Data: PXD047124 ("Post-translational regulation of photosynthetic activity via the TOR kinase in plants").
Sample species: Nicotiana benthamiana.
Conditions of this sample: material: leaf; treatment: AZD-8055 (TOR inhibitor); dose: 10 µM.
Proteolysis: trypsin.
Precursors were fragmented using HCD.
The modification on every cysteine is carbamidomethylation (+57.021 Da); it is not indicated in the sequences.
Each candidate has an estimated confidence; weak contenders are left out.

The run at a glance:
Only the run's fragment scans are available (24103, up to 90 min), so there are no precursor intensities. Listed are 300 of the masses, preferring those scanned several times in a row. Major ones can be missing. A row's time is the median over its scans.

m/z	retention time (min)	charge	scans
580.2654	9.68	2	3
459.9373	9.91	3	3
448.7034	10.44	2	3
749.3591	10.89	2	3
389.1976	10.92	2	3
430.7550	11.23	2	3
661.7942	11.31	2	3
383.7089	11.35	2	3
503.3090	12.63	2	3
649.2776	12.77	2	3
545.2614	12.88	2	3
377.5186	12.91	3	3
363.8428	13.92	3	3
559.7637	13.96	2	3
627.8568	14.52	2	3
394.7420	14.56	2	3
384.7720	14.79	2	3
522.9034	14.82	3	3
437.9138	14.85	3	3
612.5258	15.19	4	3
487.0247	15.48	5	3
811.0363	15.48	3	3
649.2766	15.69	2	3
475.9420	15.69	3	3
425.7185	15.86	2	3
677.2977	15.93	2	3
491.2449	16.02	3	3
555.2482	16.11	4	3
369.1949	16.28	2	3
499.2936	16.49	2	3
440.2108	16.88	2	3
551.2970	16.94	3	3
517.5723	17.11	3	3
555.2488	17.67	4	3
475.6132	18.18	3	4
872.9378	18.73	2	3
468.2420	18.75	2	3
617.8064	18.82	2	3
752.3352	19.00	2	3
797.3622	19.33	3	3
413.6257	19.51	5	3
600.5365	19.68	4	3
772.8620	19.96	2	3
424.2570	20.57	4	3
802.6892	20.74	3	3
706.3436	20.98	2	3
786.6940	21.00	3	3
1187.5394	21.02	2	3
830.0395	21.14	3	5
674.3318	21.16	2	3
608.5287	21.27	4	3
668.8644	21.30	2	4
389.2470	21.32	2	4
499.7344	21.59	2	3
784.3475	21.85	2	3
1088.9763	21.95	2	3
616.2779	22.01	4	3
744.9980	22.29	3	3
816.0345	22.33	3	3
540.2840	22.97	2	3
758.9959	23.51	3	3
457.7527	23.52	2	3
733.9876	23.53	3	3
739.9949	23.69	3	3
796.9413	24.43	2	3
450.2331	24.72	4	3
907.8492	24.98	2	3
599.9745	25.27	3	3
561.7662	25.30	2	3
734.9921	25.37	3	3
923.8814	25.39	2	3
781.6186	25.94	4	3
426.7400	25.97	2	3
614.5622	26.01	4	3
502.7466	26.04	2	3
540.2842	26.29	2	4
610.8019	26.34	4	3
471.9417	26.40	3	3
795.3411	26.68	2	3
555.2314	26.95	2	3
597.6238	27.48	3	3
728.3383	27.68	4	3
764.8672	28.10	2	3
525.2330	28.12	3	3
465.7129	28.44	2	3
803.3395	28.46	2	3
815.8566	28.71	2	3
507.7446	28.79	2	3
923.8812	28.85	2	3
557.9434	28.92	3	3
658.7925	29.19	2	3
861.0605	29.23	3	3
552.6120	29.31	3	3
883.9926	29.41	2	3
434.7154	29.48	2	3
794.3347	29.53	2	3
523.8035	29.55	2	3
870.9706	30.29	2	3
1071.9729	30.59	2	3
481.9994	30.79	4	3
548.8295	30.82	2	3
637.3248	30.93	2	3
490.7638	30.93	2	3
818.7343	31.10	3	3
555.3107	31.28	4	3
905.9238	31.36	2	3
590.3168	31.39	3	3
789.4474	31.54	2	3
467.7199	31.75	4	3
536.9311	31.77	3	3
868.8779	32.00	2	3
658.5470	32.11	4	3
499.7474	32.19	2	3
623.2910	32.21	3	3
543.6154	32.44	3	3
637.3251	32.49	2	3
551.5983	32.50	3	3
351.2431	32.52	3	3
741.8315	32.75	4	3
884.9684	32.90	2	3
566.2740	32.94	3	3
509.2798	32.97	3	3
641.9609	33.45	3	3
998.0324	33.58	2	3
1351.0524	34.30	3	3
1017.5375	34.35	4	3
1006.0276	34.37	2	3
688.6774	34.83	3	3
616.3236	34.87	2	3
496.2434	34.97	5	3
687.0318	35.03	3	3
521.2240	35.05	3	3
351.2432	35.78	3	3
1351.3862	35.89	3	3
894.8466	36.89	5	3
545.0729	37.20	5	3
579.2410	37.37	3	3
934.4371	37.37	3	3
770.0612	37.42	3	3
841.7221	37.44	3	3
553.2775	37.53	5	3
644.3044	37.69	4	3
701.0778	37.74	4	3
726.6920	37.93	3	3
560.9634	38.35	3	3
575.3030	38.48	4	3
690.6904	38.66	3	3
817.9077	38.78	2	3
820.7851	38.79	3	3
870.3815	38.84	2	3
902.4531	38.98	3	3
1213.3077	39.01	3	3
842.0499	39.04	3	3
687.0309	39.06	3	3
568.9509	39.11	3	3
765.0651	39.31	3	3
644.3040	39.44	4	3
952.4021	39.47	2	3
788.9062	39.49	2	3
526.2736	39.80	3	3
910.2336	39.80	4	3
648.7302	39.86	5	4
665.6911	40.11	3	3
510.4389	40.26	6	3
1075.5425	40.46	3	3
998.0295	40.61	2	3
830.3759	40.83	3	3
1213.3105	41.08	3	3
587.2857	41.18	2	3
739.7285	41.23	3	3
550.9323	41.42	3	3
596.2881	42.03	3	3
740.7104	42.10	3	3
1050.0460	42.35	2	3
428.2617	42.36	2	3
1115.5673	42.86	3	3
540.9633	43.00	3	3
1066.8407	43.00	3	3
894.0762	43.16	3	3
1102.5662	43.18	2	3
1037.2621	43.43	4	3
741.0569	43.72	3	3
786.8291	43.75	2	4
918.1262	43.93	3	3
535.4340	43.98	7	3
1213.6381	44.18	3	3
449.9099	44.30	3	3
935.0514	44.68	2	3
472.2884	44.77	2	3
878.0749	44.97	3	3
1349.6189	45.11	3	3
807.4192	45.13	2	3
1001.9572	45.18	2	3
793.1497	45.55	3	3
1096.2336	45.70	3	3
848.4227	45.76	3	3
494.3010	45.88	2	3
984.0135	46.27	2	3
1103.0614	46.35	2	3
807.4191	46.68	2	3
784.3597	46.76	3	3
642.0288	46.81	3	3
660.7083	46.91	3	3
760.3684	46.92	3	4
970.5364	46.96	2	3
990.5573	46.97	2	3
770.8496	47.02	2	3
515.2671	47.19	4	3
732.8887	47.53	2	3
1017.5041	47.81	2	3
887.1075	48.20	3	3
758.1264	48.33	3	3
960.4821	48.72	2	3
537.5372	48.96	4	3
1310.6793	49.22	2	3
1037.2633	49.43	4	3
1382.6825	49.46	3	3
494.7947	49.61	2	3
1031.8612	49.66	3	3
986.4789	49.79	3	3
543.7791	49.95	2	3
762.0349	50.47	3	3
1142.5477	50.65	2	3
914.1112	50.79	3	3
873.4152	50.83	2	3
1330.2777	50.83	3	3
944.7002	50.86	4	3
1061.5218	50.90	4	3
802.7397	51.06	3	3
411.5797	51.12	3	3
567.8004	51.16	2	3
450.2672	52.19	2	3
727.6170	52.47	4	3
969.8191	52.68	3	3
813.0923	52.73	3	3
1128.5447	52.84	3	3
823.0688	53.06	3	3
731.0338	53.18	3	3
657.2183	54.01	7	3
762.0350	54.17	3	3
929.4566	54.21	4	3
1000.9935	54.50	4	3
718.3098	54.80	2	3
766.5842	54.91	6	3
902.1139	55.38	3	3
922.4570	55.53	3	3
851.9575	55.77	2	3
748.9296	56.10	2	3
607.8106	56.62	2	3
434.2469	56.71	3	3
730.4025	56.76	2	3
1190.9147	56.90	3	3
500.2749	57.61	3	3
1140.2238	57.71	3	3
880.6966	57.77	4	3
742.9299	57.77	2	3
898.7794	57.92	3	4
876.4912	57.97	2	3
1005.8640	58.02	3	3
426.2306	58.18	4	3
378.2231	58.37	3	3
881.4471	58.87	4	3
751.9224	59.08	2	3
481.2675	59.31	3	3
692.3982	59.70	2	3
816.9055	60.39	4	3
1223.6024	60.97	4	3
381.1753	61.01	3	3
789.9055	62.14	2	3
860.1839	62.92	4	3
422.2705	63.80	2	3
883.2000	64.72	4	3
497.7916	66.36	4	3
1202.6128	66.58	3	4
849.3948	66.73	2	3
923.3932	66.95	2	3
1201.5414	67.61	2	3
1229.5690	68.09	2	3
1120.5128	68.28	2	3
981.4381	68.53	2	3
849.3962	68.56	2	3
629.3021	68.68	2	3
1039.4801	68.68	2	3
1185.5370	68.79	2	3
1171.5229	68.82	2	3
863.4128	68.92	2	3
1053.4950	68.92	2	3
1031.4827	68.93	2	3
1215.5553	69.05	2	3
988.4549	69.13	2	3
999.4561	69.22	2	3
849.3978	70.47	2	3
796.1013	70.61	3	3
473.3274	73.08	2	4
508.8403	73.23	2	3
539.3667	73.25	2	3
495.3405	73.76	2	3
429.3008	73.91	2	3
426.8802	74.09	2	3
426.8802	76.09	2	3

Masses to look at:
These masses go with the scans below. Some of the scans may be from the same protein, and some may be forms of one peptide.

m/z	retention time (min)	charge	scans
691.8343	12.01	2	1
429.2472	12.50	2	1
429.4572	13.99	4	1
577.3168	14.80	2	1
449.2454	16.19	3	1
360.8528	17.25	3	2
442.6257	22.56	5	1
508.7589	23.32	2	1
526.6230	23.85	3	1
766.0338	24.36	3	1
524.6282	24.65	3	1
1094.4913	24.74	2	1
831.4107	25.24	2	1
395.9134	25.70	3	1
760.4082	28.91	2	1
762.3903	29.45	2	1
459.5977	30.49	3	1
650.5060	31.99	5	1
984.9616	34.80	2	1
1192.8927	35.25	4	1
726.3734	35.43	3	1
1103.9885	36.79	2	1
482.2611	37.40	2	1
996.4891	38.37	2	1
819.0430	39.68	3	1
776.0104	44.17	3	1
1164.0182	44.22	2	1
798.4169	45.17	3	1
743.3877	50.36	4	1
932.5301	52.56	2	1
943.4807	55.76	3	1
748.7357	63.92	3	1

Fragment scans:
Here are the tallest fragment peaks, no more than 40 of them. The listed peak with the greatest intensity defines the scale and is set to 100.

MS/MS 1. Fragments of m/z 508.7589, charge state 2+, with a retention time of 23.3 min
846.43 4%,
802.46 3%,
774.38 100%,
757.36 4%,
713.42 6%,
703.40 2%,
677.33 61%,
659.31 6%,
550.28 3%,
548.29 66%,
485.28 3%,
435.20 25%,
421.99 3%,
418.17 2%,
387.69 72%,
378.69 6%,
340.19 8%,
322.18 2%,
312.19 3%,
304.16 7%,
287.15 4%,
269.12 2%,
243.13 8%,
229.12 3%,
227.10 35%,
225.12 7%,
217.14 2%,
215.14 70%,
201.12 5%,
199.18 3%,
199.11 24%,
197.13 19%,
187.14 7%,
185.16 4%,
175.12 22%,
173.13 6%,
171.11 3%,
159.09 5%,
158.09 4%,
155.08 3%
Best match: ELPEIMER
P(correct): 0.99
Annotated peaks: {"y1-17": 158.09, "y1": 175.12, "internal PE-28": 199.11, "a2": 215.14, "b2-18": 225.12, "internal PE": 227.10, "b2": 243.13, "y2": 304.16, "a3": 312.19, "b3-18": 322.18, "b3": 340.19, "y6-18(2+)": 378.69, "y6(2+)": 387.69, "y3-17": 418.17, "y3": 435.20, "y4": 548.29, "y5-18": 659.31, "y5": 677.33, "y6-17": 757.36, "y6": 774.38}

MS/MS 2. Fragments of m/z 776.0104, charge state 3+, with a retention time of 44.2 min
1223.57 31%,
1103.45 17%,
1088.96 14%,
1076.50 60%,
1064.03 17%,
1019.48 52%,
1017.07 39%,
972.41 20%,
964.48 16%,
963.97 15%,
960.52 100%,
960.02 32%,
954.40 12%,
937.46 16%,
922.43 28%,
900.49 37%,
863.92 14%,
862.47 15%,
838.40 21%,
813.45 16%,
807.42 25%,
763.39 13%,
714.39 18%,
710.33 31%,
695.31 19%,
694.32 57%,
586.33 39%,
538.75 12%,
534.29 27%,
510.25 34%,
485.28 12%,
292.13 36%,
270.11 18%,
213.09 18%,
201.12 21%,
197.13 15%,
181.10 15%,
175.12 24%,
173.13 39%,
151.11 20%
Best match: FGGDTPYSFMFGPDICGTQTK
P(correct): 0.90
Annotated peaks: {"internal GPD": 270.11, "y9(2+)": 510.25, "y5": 534.29, "y10(2+)": 538.75, "y6": 694.32, "y8": 922.43, "b9-18": 954.40, "b9": 972.41, "y9": 1019.48, "y10": 1076.50, "b10": 1103.45, "y11": 1223.57}

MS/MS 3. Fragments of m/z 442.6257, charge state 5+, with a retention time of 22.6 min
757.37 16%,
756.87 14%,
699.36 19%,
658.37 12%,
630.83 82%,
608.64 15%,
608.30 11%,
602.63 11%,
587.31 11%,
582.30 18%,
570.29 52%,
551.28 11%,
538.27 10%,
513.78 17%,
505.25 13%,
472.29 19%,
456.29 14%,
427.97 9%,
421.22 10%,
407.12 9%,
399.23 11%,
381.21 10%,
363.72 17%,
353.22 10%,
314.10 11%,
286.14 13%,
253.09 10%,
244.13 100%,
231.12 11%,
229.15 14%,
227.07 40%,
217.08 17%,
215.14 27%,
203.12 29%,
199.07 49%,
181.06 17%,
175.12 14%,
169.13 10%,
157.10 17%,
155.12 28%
Best match: GVVMNPVDHPHGGGEGRAPIGR
P(correct): 0.90
Annotated peaks: {"b2": 157.10, "y1": 175.12, "y7(2+)": 363.72, "y11(2+)": 513.78, "y17(3+)": 570.29, "y12(2+)": 582.30, "y18(3+)": 608.30, "y13(2+)": 630.83, "y14(2+)": 699.36, "y15(2+)": 756.87, "y15(2+) 13C": 757.37}

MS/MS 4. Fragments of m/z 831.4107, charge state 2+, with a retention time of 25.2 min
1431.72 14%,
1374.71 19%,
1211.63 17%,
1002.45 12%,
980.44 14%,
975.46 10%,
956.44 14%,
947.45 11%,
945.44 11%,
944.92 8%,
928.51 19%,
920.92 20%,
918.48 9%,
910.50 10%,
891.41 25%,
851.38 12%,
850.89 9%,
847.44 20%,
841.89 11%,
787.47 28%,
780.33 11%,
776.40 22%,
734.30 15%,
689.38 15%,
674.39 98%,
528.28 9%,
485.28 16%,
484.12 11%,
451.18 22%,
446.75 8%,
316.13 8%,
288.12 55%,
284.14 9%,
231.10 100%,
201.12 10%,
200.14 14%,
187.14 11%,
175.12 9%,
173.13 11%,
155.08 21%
Best match: TVAKPVASSSPWYGPD
P(correct): 0.90
Annotated peaks: {"a2": 173.13, "b2": 201.12, "y2": 231.10, "y3": 288.12, "y4": 451.18, "y6": 734.30, "b10-18": 910.50, "b10": 928.51, "b12": 1211.63, "b13": 1374.71, "b14": 1431.72}

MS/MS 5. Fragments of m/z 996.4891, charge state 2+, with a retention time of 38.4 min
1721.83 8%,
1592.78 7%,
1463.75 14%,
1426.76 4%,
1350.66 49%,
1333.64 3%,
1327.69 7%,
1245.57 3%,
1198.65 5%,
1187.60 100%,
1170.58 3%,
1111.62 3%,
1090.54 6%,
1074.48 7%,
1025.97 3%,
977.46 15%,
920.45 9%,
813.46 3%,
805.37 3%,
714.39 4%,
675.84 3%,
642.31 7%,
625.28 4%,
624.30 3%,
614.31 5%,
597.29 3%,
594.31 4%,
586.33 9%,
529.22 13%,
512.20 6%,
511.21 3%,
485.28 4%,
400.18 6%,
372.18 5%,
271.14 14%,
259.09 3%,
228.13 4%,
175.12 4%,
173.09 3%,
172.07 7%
Best match: NGVEEIYPLGPLNEYER
P(correct): 0.99
Annotated peaks: {"b2": 172.07, "y1": 175.12, "internal LN": 228.13, "internal EE": 259.09, "b3": 271.14, "internal EEI": 372.18, "b4": 400.18, "b5-18": 511.21, "b5-17": 512.20, "b5": 529.22, "y10(2+)": 594.31, "a6": 614.31, "b6-18": 624.30, "b6-17": 625.28, "b6": 642.31, "y11(2+)": 675.84, "b7": 805.37, "y7": 920.45, "y8": 977.46, "y9": 1090.54, "y10-17": 1170.58, "y10": 1187.60, "y11-17": 1333.64, "y11": 1350.66, "y12": 1463.75, "y13": 1592.78, "y14": 1721.83}

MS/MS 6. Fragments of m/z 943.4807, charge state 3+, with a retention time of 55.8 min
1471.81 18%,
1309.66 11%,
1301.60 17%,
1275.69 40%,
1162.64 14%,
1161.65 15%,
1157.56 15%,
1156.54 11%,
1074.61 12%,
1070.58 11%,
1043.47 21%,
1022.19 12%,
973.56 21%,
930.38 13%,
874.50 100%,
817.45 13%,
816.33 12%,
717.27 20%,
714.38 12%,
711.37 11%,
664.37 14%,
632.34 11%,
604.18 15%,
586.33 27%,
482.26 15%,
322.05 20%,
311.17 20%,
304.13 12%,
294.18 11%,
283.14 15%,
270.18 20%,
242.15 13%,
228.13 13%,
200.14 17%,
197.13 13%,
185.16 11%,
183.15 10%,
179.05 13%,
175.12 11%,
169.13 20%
Best match: CCPN[Deamidated]AIVNLISNPVNSTVPIAAEVFK
P(correct): 0.95
Annotated peaks: {"y3(2+)": 197.13, "internal NL-28": 200.14, "internal NL": 228.13, "y2": 294.18, "internal NPV": 311.17, "b5": 604.18, "y6": 664.37, "b6": 717.27, "b7": 816.33, "y8": 874.50, "b8": 930.38, "y9": 973.56, "b9": 1043.47, "y10": 1074.61, "b10": 1156.54, "y11": 1161.65, "y12": 1275.69, "y14": 1471.81}

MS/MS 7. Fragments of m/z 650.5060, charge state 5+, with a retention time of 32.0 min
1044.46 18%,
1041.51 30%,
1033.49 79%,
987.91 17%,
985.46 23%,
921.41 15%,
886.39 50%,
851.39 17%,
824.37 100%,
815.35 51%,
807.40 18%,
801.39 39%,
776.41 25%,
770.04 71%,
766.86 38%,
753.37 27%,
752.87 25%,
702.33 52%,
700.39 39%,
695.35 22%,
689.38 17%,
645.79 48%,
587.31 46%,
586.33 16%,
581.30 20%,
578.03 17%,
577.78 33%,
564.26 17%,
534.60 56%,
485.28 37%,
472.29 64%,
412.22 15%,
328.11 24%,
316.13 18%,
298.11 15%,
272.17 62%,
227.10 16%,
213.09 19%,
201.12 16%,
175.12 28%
Best match: KPADWEDREYIEDPDDIKPEGYDSIPR
P(correct): 0.99
Annotated peaks: {"y1": 175.12, "internal SI": 201.12, "internal DP": 213.09, "internal PE": 227.10, "y2": 272.17, "internal WE": 316.13, "internal DPD": 328.11, "b4": 412.22, "y4": 472.29, "y14(3+)": 534.60, "b9(2+)": 564.26, "y10(2+)": 581.30, "y5": 587.31, "b10(2+)": 645.79, "y12(2+)": 695.35, "b11(2+)": 702.33, "y13(2+)": 752.87, "y13(2+) 13C": 753.37, "b12(2+)": 766.86, "y14(2+)": 801.39, "y7": 807.40, "b13(2+)": 824.37, "b15-18(2+)": 921.41, "b16(2+)": 987.91, "y9": 1033.49, "b17(2+)": 1044.46}

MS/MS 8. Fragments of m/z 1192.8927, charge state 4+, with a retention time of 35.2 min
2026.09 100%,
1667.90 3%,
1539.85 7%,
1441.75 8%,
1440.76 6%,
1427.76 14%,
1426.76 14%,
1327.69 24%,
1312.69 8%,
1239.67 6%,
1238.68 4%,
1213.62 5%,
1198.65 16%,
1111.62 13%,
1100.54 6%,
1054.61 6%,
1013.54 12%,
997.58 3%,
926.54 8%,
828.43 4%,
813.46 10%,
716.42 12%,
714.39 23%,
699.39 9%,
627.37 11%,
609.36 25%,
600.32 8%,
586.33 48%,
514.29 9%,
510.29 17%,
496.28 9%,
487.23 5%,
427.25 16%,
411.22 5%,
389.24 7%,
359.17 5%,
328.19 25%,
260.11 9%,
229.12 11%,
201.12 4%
Best match: unassigned

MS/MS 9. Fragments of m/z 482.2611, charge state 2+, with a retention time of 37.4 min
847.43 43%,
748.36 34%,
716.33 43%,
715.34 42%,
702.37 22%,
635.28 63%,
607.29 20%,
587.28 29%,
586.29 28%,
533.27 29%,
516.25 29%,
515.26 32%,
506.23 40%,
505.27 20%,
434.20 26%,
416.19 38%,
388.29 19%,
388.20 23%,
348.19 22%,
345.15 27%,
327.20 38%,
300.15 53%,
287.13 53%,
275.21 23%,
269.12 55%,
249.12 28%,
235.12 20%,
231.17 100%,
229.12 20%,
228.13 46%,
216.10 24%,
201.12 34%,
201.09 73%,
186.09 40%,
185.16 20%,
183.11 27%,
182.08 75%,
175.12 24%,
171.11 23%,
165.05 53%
Best match: ANTFVAEVL
P(correct): 0.99
Annotated peaks: {"b2": 186.09, "y2": 231.17, "b3-18": 269.12, "b3": 287.13, "internal VAE": 300.15, "internal TFV": 348.19, "b4-18": 416.19, "b4": 434.20, "a5": 505.27, "b5-18": 515.26, "b5-17": 516.25, "b5": 533.27, "b6-18": 586.29, "b6-17": 587.28, "b7-18": 715.34, "b7-17": 716.33}

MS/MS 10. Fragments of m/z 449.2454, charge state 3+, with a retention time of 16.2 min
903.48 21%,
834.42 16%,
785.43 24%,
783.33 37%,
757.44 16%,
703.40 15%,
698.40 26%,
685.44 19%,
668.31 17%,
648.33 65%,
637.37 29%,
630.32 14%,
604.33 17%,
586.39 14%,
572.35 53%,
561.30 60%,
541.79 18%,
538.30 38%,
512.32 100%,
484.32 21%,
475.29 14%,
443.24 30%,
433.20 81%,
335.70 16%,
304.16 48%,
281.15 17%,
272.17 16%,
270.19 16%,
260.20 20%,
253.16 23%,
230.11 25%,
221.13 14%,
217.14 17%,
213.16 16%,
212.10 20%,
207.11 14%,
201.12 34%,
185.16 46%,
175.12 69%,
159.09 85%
Best match: LRIEWSKEER
P(correct): 0.99
Annotated peaks: {"Imm-W": 159.09, "y1": 175.12, "b2-17": 253.16, "b2": 270.19, "y4(2+)": 281.15, "y2": 304.16, "y3": 433.20, "precursor-18(3+)": 443.24, "a4": 484.32, "b4": 512.32, "y4": 561.30, "y5-18": 630.32, "y5": 648.33, "b5": 698.40, "a6": 757.44, "b6": 785.43, "y6": 834.42}

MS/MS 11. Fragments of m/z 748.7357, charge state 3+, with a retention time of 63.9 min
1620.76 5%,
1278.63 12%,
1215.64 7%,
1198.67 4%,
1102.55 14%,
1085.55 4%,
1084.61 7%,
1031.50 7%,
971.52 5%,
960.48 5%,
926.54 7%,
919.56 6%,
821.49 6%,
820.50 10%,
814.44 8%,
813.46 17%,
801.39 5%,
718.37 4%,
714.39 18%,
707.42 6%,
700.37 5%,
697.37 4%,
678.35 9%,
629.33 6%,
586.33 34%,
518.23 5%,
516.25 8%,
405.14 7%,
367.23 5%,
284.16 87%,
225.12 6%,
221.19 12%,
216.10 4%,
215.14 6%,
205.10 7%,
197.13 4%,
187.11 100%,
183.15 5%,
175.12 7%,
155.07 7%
Best match: GFLGQSQLEAALTGMDLVIIPA
P(correct): 0.90
Annotated peaks: {"y2": 187.11, "b2": 205.10, "internal TGMD": 405.14, "b9": 960.48, "b11": 1102.55, "b12": 1215.64}

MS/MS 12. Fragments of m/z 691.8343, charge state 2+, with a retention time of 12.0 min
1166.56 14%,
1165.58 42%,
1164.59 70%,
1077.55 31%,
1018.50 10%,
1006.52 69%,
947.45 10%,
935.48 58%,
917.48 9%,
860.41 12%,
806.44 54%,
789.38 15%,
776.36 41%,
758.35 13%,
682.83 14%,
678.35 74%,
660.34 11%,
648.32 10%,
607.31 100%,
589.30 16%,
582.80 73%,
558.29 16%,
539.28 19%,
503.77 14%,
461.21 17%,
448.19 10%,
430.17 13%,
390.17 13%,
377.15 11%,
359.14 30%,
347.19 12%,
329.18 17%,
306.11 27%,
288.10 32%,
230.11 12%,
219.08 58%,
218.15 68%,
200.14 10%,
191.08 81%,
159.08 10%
Best match: SMSAAEKAPYEAK
P(correct): 0.99
Annotated peaks: {"internal SA": 159.08, "a2": 191.08, "y2-18": 200.14, "y2": 218.15, "b2": 219.08, "internal SAA": 230.11, "b3-18": 288.10, "b3": 306.11, "y3-18": 329.18, "y3": 347.19, "b4-18": 359.14, "b4": 377.15, "internal PYE": 390.17, "b5-18": 430.17, "b5": 448.19, "internal APYE": 461.21, "y9(2+)": 503.77, "y10(2+)": 539.28, "y11(2+)": 582.80, "y5-18": 589.30, "y5": 607.31, "y12(2+)": 648.32, "y6-18": 660.34, "y6": 678.35, "precursor-18(2+)": 682.83, "b8-18": 758.35, "b8": 776.36, "y7": 806.44, "y8-18": 917.48, "y8": 935.48, "y9": 1006.52, "y10": 1077.55, "y11": 1164.59}

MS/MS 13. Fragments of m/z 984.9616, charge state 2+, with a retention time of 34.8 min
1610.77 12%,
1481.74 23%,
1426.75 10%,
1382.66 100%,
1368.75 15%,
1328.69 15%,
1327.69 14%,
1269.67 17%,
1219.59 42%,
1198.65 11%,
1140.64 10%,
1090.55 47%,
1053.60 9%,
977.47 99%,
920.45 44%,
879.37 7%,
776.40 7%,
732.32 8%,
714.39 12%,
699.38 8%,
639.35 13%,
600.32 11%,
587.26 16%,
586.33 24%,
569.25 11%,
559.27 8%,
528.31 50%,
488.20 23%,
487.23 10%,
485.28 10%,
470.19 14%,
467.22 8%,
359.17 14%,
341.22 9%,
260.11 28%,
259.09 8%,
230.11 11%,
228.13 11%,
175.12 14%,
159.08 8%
Best match: TGAEEVYQ[Deamidated]LGPLNEYER
P(correct): 0.99
Annotated peaks: {"b2": 159.08, "y1": 175.12, "internal LN": 228.13, "b3": 230.11, "internal EE": 259.09, "y3": 467.22, "b5-18": 470.19, "b5": 488.20, "a6": 559.27, "b6-18": 569.25, "b6": 587.26, "b7-18": 732.32, "b8": 879.37, "y7": 920.45, "y8": 977.47, "y9": 1090.55, "y10": 1219.59, "y11": 1382.66, "y12": 1481.74, "y13": 1610.77}

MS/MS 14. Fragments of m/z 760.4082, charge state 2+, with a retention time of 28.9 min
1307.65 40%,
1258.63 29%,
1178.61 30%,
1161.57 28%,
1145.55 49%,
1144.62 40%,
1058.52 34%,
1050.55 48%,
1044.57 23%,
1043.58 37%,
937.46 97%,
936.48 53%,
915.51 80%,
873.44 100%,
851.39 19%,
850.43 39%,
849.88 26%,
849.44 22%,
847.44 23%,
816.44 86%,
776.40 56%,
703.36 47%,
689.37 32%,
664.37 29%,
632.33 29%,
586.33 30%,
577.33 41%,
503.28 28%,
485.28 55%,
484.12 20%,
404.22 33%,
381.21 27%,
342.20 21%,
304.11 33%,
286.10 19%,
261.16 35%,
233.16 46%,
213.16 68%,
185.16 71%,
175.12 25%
Best match: VLEQLSGQ[Deamidated]SPVFSK
P(correct): 0.95
Annotated peaks: {"a2": 185.16, "b2": 213.16, "b3": 342.20, "y3": 381.21, "y5": 577.33, "y6": 664.37, "y8": 850.43, "y9": 937.46, "y10": 1050.55, "y11-17": 1161.57, "y11": 1178.61, "y12": 1307.65}

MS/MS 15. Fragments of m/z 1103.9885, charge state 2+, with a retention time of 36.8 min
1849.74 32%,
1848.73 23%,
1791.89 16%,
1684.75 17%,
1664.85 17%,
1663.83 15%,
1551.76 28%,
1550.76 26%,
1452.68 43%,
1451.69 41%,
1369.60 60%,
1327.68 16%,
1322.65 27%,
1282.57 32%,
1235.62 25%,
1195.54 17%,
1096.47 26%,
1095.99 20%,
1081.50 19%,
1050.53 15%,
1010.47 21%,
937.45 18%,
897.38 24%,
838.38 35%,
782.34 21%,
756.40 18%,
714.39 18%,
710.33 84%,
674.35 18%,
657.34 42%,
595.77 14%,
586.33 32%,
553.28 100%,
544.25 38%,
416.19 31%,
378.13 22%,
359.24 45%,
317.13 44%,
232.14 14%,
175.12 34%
Best match: SGFAFVYMDDERDAEDAIR
P(correct): 0.60
Annotated peaks: {"y1": 175.12, "y3": 359.24, "y6": 674.35, "b16": 1848.73, "b16 13C": 1849.74}

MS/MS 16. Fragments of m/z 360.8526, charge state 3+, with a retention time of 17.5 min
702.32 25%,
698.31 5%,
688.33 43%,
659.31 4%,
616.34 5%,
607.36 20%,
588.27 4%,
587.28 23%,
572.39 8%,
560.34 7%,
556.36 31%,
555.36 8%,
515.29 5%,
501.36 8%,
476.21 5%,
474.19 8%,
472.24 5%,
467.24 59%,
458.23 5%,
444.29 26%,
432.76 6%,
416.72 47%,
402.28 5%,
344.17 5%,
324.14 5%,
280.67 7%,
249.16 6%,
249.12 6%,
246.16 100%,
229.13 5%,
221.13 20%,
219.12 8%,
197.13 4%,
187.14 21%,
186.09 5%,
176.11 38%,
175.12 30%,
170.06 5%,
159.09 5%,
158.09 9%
Best match: no confident match

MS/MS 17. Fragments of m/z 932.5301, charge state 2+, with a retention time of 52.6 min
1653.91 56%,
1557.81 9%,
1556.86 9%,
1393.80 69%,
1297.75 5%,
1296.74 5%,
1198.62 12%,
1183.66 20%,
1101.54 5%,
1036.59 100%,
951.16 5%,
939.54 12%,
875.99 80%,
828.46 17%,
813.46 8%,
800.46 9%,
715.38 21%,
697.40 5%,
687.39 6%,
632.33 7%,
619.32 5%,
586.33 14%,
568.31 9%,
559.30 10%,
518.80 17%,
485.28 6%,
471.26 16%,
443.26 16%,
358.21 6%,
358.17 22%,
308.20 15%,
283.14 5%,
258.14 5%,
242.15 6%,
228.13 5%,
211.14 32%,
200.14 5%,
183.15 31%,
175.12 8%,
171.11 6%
Best match: LPPYPLFPPGLIPGMVR
P(correct): 0.99
Annotated peaks: {"internal GL": 171.11, "y1": 175.12, "a2": 183.15, "b2": 211.14, "b3": 308.20, "internal PPY": 358.17, "internal PLF": 358.21, "a4": 443.26, "b4": 471.26, "y10(2+)": 518.80, "y5": 559.30, "b5": 568.31, "y13(2+)": 697.40, "internal PPYPLF": 715.38, "b7": 828.46, "y16(2+)": 875.99, "y9": 939.54, "y10": 1036.59, "y11": 1183.66, "y12": 1296.74, "y12 13C": 1297.75, "y13": 1393.80, "y14": 1556.86, "y15": 1653.91}

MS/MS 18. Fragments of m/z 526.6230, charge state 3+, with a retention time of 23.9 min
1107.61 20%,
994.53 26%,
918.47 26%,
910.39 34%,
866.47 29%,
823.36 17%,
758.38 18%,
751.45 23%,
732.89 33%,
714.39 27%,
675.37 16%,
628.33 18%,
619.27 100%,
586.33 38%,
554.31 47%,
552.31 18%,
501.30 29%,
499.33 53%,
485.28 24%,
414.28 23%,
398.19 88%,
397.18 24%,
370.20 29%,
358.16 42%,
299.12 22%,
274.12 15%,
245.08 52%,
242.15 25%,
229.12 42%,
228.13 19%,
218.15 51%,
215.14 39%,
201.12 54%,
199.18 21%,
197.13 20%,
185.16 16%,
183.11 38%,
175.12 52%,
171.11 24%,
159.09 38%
Best match: IDEIIQDHISPVAK
P(correct): 0.99
Annotated peaks: {"a2": 201.12, "y2": 218.15, "b2": 229.12, "y5-18(2+)": 242.15, "b3": 358.16, "y4": 414.28, "y5": 501.30, "y10(2+)": 554.31, "y12(2+)": 675.37, "y13(2+)": 732.89, "y7": 751.45, "y8": 866.47, "y9": 994.53, "y10": 1107.61}

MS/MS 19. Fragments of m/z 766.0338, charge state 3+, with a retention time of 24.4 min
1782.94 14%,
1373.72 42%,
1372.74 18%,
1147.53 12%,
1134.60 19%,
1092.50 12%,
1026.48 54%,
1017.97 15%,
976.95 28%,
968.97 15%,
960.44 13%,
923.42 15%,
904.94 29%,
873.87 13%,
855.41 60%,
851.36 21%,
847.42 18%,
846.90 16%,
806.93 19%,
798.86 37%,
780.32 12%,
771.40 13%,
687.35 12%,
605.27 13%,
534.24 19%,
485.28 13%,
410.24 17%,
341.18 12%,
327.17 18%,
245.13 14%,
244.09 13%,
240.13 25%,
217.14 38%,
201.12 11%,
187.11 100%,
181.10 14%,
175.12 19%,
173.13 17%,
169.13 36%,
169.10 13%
Best match: LMDQVITVEYANKDDDDRR
P(correct): 0.90
Annotated peaks: {"y1": 175.12, "a2": 217.14, "b2": 245.13, "y13(2+)": 798.86, "y14-17(2+)": 846.90, "y14(2+)": 855.41, "y15(2+)": 904.94, "y16(2+)": 968.97, "y17-17(2+)": 1017.97, "y17(2+)": 1026.48}

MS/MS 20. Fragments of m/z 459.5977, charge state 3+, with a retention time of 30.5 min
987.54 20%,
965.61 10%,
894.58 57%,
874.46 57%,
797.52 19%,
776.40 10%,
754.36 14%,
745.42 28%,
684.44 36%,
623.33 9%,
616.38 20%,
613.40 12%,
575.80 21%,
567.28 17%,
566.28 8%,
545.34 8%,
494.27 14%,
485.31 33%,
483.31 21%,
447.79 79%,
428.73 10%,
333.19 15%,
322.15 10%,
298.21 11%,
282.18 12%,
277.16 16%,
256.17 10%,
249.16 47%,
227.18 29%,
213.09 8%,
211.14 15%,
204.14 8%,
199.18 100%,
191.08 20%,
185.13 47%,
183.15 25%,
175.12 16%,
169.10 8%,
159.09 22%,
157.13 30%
Best match: LLYLEEAEKLR
P(correct): 0.99
Annotated peaks: {"y1": 175.12, "a2": 199.18, "b2": 227.18, "y7-18(2+)": 428.73, "b4-18": 485.31, "y8(2+)": 494.27, "y4": 545.34, "y9(2+)": 575.80, "y5": 616.38, "y6": 745.42, "y7": 874.46, "y8": 987.54}

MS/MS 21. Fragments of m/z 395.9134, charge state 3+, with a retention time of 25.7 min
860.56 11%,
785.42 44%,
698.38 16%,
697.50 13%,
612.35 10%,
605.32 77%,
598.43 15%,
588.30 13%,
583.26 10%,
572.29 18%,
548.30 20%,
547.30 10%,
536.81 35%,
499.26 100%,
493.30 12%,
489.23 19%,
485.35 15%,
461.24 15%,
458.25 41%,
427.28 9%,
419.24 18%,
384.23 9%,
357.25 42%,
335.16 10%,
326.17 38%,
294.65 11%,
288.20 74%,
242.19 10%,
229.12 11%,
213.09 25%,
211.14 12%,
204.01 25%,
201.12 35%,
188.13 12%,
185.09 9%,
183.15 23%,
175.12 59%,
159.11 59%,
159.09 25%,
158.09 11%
Best match: PDLYVLKPIK
P(correct): 0.99
Annotated peaks: {"a2": 185.09, "b2": 213.09, "y2-18": 242.19, "b3": 326.17, "y3": 357.25, "a4": 461.24, "y4": 485.35, "b4": 489.23, "b5": 588.30, "y5": 598.43, "y6": 697.50, "y7": 860.56}

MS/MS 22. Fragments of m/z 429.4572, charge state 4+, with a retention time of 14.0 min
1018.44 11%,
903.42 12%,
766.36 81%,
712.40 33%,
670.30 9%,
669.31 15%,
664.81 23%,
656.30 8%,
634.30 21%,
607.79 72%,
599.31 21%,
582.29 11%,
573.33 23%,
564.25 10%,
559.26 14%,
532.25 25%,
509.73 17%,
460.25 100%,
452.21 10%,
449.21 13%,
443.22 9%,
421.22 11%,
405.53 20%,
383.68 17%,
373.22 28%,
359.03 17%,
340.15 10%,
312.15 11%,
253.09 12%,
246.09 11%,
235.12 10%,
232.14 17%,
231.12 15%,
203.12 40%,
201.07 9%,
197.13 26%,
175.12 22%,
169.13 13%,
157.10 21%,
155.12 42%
Against scan 3, this peptide measures about 494.29 Da lighter. Shared peaks include scan 3's b2 and y1. Moved by the same mass, divided by the ion's charge: scan 3's y13(2+) to 383.68 (y8(2+) here), y14(2+) to 452.21 (y9(2+) here), y15(2+) to 509.73 (y10(2+) here), y17(3+) to 405.53 (y12(3+) here).
Best match: GVVMNPVDHPHGGGEGR
P(correct): 0.99
Annotated peaks: {"b2": 157.10, "internal PV-28": 169.13, "y1": 175.12, "internal PV": 197.13, "internal VM-28": 203.12, "internal VM": 231.12, "y2": 232.14, "internal HP": 235.12, "internal MN": 246.09, "internal DH": 253.09, "internal PVD": 312.15, "y10(3+)": 340.15, "y8(2+)": 383.68, "y12(3+)": 405.53, "internal PVDH": 449.21, "y9(2+)": 452.21, "y10(2+)": 509.73, "y6": 532.25, "y11(2+)": 559.26, "y12(2+)": 607.79, "y13(2+)": 664.81, "y7": 669.31, "y8": 766.36, "y9": 903.42, "y10": 1018.44}

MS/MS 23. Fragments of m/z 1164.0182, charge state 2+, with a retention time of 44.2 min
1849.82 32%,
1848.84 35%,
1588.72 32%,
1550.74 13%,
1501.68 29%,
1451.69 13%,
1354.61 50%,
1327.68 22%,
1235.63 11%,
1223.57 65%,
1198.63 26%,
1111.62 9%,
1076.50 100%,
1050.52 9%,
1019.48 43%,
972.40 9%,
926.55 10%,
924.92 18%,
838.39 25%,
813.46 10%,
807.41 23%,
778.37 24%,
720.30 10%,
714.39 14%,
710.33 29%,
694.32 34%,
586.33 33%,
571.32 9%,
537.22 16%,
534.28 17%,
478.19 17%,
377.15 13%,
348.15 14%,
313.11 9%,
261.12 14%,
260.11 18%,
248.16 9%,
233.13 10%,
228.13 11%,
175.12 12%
Best match: FGGDTPYSFMFGPDICGTQTK as its M+1 isotope
P(correct): 0.99
Annotated peaks: {"internal PY-28": 233.13, "y2": 248.16, "internal PY": 261.12, "internal PYS": 348.15, "b4": 377.15, "b5": 478.19, "y5": 534.28, "y6": 694.32, "b7-18": 720.30, "y7": 807.41, "y16(2+)": 924.92, "b9": 972.40, "y9": 1019.48, "y10": 1076.50, "y11": 1223.57, "y12": 1354.61, "y13": 1501.68, "y14": 1588.72, "y16": 1848.84}

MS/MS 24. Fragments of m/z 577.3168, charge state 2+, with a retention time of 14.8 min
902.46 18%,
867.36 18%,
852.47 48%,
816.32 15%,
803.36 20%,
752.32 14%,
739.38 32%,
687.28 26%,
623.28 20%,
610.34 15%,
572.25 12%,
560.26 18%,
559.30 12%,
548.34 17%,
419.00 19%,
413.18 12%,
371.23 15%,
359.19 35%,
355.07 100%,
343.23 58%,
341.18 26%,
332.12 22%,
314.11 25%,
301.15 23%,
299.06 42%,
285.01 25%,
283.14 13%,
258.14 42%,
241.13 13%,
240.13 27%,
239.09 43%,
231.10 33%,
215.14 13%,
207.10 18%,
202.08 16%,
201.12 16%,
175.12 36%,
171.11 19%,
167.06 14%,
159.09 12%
Best match: no peptide assigned

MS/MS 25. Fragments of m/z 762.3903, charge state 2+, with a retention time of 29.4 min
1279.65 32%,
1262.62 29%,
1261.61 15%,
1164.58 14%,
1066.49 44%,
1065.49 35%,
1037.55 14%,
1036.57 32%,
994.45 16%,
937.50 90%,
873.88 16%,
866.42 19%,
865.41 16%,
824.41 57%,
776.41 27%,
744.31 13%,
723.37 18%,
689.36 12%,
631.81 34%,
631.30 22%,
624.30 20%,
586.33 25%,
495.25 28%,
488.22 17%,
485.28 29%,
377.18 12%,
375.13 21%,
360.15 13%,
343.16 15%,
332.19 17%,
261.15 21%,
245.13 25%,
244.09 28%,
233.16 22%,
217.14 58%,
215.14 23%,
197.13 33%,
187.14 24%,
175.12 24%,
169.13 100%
Best match: LMDQVITVEYANK
P(correct): 0.99
Annotated peaks: {"internal IT-28": 187.14, "internal IT-18": 197.13, "internal IT": 215.14, "a2": 217.14, "internal DQ": 244.09, "b2": 245.13, "y2": 261.15, "y3": 332.19, "internal DQV": 343.16, "b3": 360.15, "internal MDQ": 375.13, "b4": 488.22, "y4": 495.25, "y5": 624.30, "y7": 824.41, "y8": 937.50, "y9": 1036.57, "y11-17": 1262.62, "y11": 1279.65}
Apparently also in the isolation window: FLPVAEGSGMGSLEK, 2+, precursor 761.38. Ions: y9 865.41, y10 994.45, y11 1065.49, y13 1261.61

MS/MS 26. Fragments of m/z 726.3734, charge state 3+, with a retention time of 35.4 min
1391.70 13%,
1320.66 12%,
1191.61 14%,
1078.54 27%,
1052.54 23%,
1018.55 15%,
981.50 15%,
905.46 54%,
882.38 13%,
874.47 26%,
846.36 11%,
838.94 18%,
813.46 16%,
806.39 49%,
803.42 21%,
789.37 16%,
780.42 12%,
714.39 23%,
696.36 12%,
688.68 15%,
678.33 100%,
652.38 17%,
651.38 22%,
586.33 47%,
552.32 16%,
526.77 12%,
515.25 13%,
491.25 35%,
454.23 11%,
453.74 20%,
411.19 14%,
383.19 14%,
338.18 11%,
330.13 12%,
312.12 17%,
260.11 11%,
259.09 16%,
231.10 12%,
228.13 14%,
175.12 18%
Best match: EEAVAATLAEISSLKEDNSAK as its M+1 isotope
P(correct): 0.90
Annotated peaks: {"a2": 231.10, "b2": 259.09, "b3-18": 312.12, "b3": 330.13, "b4-18": 411.19, "y13(2+)": 696.36, "y15(2+)": 803.42, "y16(2+)": 838.94, "y17(2+)": 874.47, "y10": 1078.54, "y11": 1191.61, "y12": 1320.66, "y13": 1391.70}

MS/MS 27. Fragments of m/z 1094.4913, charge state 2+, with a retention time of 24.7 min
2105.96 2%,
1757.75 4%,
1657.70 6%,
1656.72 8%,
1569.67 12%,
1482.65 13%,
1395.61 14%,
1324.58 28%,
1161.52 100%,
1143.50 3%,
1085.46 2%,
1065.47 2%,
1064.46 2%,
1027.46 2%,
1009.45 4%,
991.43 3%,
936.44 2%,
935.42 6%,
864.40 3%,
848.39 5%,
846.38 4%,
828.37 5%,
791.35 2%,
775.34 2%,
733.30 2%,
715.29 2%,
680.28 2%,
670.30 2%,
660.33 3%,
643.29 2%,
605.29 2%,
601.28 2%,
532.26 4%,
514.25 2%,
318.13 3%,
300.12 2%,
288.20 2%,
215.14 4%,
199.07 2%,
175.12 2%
Best match: LTTDTSSSAYPESGMNEELR
P(correct): 0.99
Annotated peaks: {"y1": 175.12, "b2": 215.14, "y2": 288.20, "internal TTD-18": 300.12, "internal TTD": 318.13, "b5-18": 514.25, "b5": 532.26, "b6-18": 601.28, "y5": 660.33, "b8-18": 775.34, "b9-18": 846.38, "y7": 848.39, "b9": 864.40, "y8": 935.42, "b10-18": 1009.45, "b10": 1027.46, "y9": 1064.46, "y9 13C": 1065.47, "y10-18": 1143.50, "y10": 1161.52, "y11": 1324.58, "y12": 1395.61, "y13": 1482.65, "y14": 1569.67, "y15": 1656.72, "y16": 1757.75}

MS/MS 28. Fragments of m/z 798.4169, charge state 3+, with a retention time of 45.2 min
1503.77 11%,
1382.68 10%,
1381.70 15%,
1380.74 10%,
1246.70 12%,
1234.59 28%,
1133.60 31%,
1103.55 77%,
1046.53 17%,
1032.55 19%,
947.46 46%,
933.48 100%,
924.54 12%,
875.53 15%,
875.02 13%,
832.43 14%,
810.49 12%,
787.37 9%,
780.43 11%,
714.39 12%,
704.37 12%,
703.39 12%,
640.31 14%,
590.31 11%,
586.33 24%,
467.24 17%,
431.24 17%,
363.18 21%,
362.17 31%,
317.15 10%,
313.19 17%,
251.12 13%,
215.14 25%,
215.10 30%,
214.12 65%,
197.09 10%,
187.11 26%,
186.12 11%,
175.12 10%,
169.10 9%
Best match: VNVYDLSVEQLTVPEYLHFK
P(correct): 0.90
Annotated peaks: {"a2": 186.12, "b2-17": 197.09, "b2": 214.12, "b3": 313.19, "y3": 431.24, "y7(2+)": 467.24, "internal PEYLH": 640.31, "internal PEYLHF": 787.37, "y7": 933.48, "y8": 1032.55, "y9": 1133.60, "y12": 1503.77}

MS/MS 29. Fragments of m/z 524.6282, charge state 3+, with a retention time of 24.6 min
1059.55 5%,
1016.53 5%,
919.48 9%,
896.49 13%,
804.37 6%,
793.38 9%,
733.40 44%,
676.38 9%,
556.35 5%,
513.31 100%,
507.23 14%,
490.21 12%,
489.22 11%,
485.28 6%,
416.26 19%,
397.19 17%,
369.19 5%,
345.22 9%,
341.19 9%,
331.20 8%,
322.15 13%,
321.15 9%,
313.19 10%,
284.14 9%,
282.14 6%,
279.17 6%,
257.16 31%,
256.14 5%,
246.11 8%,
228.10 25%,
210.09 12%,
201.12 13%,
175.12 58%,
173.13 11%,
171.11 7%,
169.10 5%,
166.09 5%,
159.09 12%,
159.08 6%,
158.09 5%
Best match: KKPTTPWGYPALGR
P(correct): 0.99
Annotated peaks: {"y1-17": 158.09, "Imm-W": 159.09, "internal PA": 169.10, "internal LG": 171.11, "y1": 175.12, "internal PW-28": 256.14, "y5(2+)": 257.16, "internal PW": 284.14, "y3": 345.22, "y4": 416.26, "y5": 513.31, "y6": 676.38, "y7": 733.40, "b8": 896.49, "y8": 919.48, "y9": 1016.53, "b9": 1059.55}

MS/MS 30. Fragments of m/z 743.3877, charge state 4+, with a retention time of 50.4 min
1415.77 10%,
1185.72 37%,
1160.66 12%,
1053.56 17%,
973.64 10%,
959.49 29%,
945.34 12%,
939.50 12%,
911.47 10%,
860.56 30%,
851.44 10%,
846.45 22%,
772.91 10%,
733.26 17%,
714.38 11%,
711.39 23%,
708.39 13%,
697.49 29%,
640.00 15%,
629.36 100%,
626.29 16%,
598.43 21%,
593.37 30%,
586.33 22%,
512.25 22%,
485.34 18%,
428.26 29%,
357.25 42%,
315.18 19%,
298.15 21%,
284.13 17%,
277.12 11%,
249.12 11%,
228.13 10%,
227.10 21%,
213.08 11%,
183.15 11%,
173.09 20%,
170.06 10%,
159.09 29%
Relative to scan 21, the neutral mass is about 1784.80 Da heavier. Shared peaks include that scan's y3, y4, y5, y6 and y7.
Best match: WKIPWIDNPEFEDDPDLYVLKPIK
P(correct): 0.99
Annotated peaks: {"Imm-W": 159.09, "internal DP": 213.08, "internal PE": 227.10, "internal EF-28": 249.12, "internal EF": 277.12, "b2-17": 298.15, "b2": 315.18, "y3": 357.25, "b3": 428.26, "y4": 485.34, "internal PWID": 512.25, "y10(2+)": 593.37, "y5": 598.43, "internal PWIDN": 626.29, "y16(3+)": 640.00, "y6": 697.49, "y12(2+)": 708.39, "b5": 711.39, "internal PEFEDD": 733.26, "y13(2+)": 772.91, "y14(2+)": 846.45, "y7": 860.56, "b7": 939.50, "y16(2+)": 959.49, "y8": 973.64, "b8": 1053.56, "y10": 1185.72, "y12": 1415.77}

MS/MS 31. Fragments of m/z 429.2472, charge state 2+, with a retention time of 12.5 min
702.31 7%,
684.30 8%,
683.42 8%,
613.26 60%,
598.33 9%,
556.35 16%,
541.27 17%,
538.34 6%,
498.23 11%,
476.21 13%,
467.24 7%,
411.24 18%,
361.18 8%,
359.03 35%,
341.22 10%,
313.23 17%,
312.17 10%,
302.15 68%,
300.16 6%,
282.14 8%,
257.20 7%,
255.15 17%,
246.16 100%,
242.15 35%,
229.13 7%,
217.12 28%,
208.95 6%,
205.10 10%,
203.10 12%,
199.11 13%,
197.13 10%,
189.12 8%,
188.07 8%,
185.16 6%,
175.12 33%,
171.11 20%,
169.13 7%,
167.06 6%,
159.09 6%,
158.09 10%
Best match: KKPTTPW
P(correct): 0.90
Annotated peaks: {"Imm-W": 159.09, "y1": 205.10, "b2": 257.20, "y2": 302.15, "b5-18": 538.34, "b5": 556.35}

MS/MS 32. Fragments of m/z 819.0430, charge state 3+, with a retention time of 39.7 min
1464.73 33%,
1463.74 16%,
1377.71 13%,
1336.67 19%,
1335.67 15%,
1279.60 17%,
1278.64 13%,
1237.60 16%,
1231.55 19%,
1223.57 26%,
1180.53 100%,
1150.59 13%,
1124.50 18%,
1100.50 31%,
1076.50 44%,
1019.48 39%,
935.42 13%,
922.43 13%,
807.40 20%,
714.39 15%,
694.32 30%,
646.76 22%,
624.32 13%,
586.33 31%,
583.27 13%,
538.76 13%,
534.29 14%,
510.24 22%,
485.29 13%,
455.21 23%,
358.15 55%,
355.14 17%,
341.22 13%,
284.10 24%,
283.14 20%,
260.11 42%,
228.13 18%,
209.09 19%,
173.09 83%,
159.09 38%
Best match: KFGGDTPYSFMFGPDICGTQTK as its M+1 isotope
P(correct): 0.90
Annotated peaks: {"y9(2+)": 510.24, "y5": 534.29, "y10(2+)": 538.76, "y6": 694.32, "y7": 807.40, "y8": 922.43, "b9-18": 935.42, "y9": 1019.48, "y10": 1076.50, "b10": 1100.50, "y11": 1223.57, "b11": 1231.55}

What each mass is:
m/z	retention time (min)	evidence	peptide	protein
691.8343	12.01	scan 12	SMSAAEKAPYEAK	High mobility group B protein 1 (A0A1U7WEY4)
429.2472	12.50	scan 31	KKPTTPW	rpl2-A
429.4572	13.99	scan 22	GVVMNPVDHPHGGGEGR	rpl2-A
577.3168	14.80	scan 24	unassigned	-
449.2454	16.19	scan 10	LRIEWSKEER	Serine/arginine-rich splicing factor RS31 isoform X1 (A0A1S3XYU6)
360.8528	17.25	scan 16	unassigned	-
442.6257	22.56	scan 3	GVVMNPVDHPHGGGEGRAPIGR	rpl2-A
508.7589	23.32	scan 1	ELPEIMER	Uncharacterized protein LOC104218849 (A0A1U7VZC1)
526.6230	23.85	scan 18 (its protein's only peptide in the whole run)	IDEIIQDHISPVAK	Red chlorophyll catabolite reductase, chloroplastic (A0A1U7Y2K2) (rests on one peptide)
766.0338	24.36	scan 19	LMDQVITVEYANKDDDDRR	Serine/arginine-rich splicing factor RS31 isoform X1 (A0A1S3XYU6)
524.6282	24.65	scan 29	KKPTTPWGYPALGR	rpl2-A
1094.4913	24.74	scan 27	LTTDTSSSAYPESGMNEELR	U2 snRNP-associated SURP motif-containing protein-like isoform X1 (A0A1U7XUS8)
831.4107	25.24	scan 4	TVAKPVASSSPWYGPD	CAB21
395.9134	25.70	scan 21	PDLYVLKPIK	Calreticulin (A0A1U7XIC5)
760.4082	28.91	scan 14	VLEQLSGQ[Deamidated]SPVFSK	60S ribosomal protein L11-1-like (A0A1U7Y5X7)
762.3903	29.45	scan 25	LMDQVITVEYANK	Serine/arginine-rich splicing factor RS31 isoform X1 (A0A1S3XYU6)
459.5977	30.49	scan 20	LLYLEEAEKLR	U2 snRNP-associated SURP motif-containing protein-like isoform X1 (A0A1U7XUS8)
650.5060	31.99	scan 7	KPADWEDREYIEDPDDIKPEGYDSIPR	Calreticulin (A0A1U7XIC5)
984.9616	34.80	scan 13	TGAEEVYQ[Deamidated]LGPLNEYER	malate dehydrogenase (A0A1S4AGW0)
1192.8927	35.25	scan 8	unassigned	-
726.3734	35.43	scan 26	EEAVAATLAEISSLKEDNSAK as its M+1 isotope	NbTPRa
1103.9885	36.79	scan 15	SGFAFVYMDDERDAEDAIR (uncertain)	Serine/arginine-rich splicing factor RS31 isoform X1 (A0A1S3XYU6), if the peptide is right
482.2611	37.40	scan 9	ANTFVAEVL	malate dehydrogenase (A0A1S4AGW0)
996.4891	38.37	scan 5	NGVEEIYPLGPLNEYER	a variant or close relative of malate dehydrogenase (A0A1S4AGW0)
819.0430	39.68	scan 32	KFGGDTPYSFMFGPDICGTQTK as its M+1 isotope	Calreticulin (A0A1U7XIC5)
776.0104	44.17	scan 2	FGGDTPYSFMFGPDICGTQTK	Calreticulin (A0A1U7XIC5)
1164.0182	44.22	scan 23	FGGDTPYSFMFGPDICGTQTK as its M+1 isotope	Calreticulin (A0A1U7XIC5)
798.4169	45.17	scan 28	VNVYDLSVEQLTVPEYLHFK	Sucrose synthase (A0A1U7YLM4)
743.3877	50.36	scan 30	WKIPWIDNPEFEDDPDLYVLKPIK	Calreticulin (A0A1U7XIC5)
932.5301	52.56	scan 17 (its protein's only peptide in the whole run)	LPPYPLFPPGLIPGMVR	Calcium homeostasis endoplasmic reticulum protein-like (A0A1U7YF76) (rests on one peptide)
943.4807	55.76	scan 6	CCPN[Deamidated]AIVNLISNPVNSTVPIAAEVFK	malate dehydrogenase (A0A1S4AGW0)
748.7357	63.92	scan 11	GFLGQSQLEAALTGMDLVIIPA	malate dehydrogenase (A0A1S4AGW0)

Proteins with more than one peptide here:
- Scans 2, 7, 21, 23, 30 and 32: 5 peptides of Calreticulin (LOC104234366, A0A1U7XIC5, Nicotiana sylvestris). These scans cover residues 135-156, 229-255 and 304-327 of its 426 residues.
- Scans 3, 22, 29 and 31: 4 peptides of Large ribosomal subunit protein uL2cz/uL2cy (rpl2-A, Q3C1N6, Nicotiana sylvestris). These scans cover residues 220-255 of its 274 residues.
- Scans 5, 6, 9, 11 and 13: 5 peptides of malate dehydrogenase (LOC107797501, A0A1S4AGW0, Nicotiana tabacum) or of its close relatives.
- Scans 10, 19 and 25: 3 peptides of Serine/arginine-rich splicing factor RS31 isoform X1 (LOC107770246, A0A1S3XYU6, Nicotiana tabacum). These scans cover residues 67-76 and 154-172 of its 353 residues. Scan 15 may belong here too.
- Scans 20 and 27: 2 peptides of U2 snRNP-associated SURP motif-containing protein-like isoform X1 (LOC104237734, A0A1U7XUS8, Nicotiana sylvestris). These scans cover residues 661-671 and 798-817 of its 947 residues.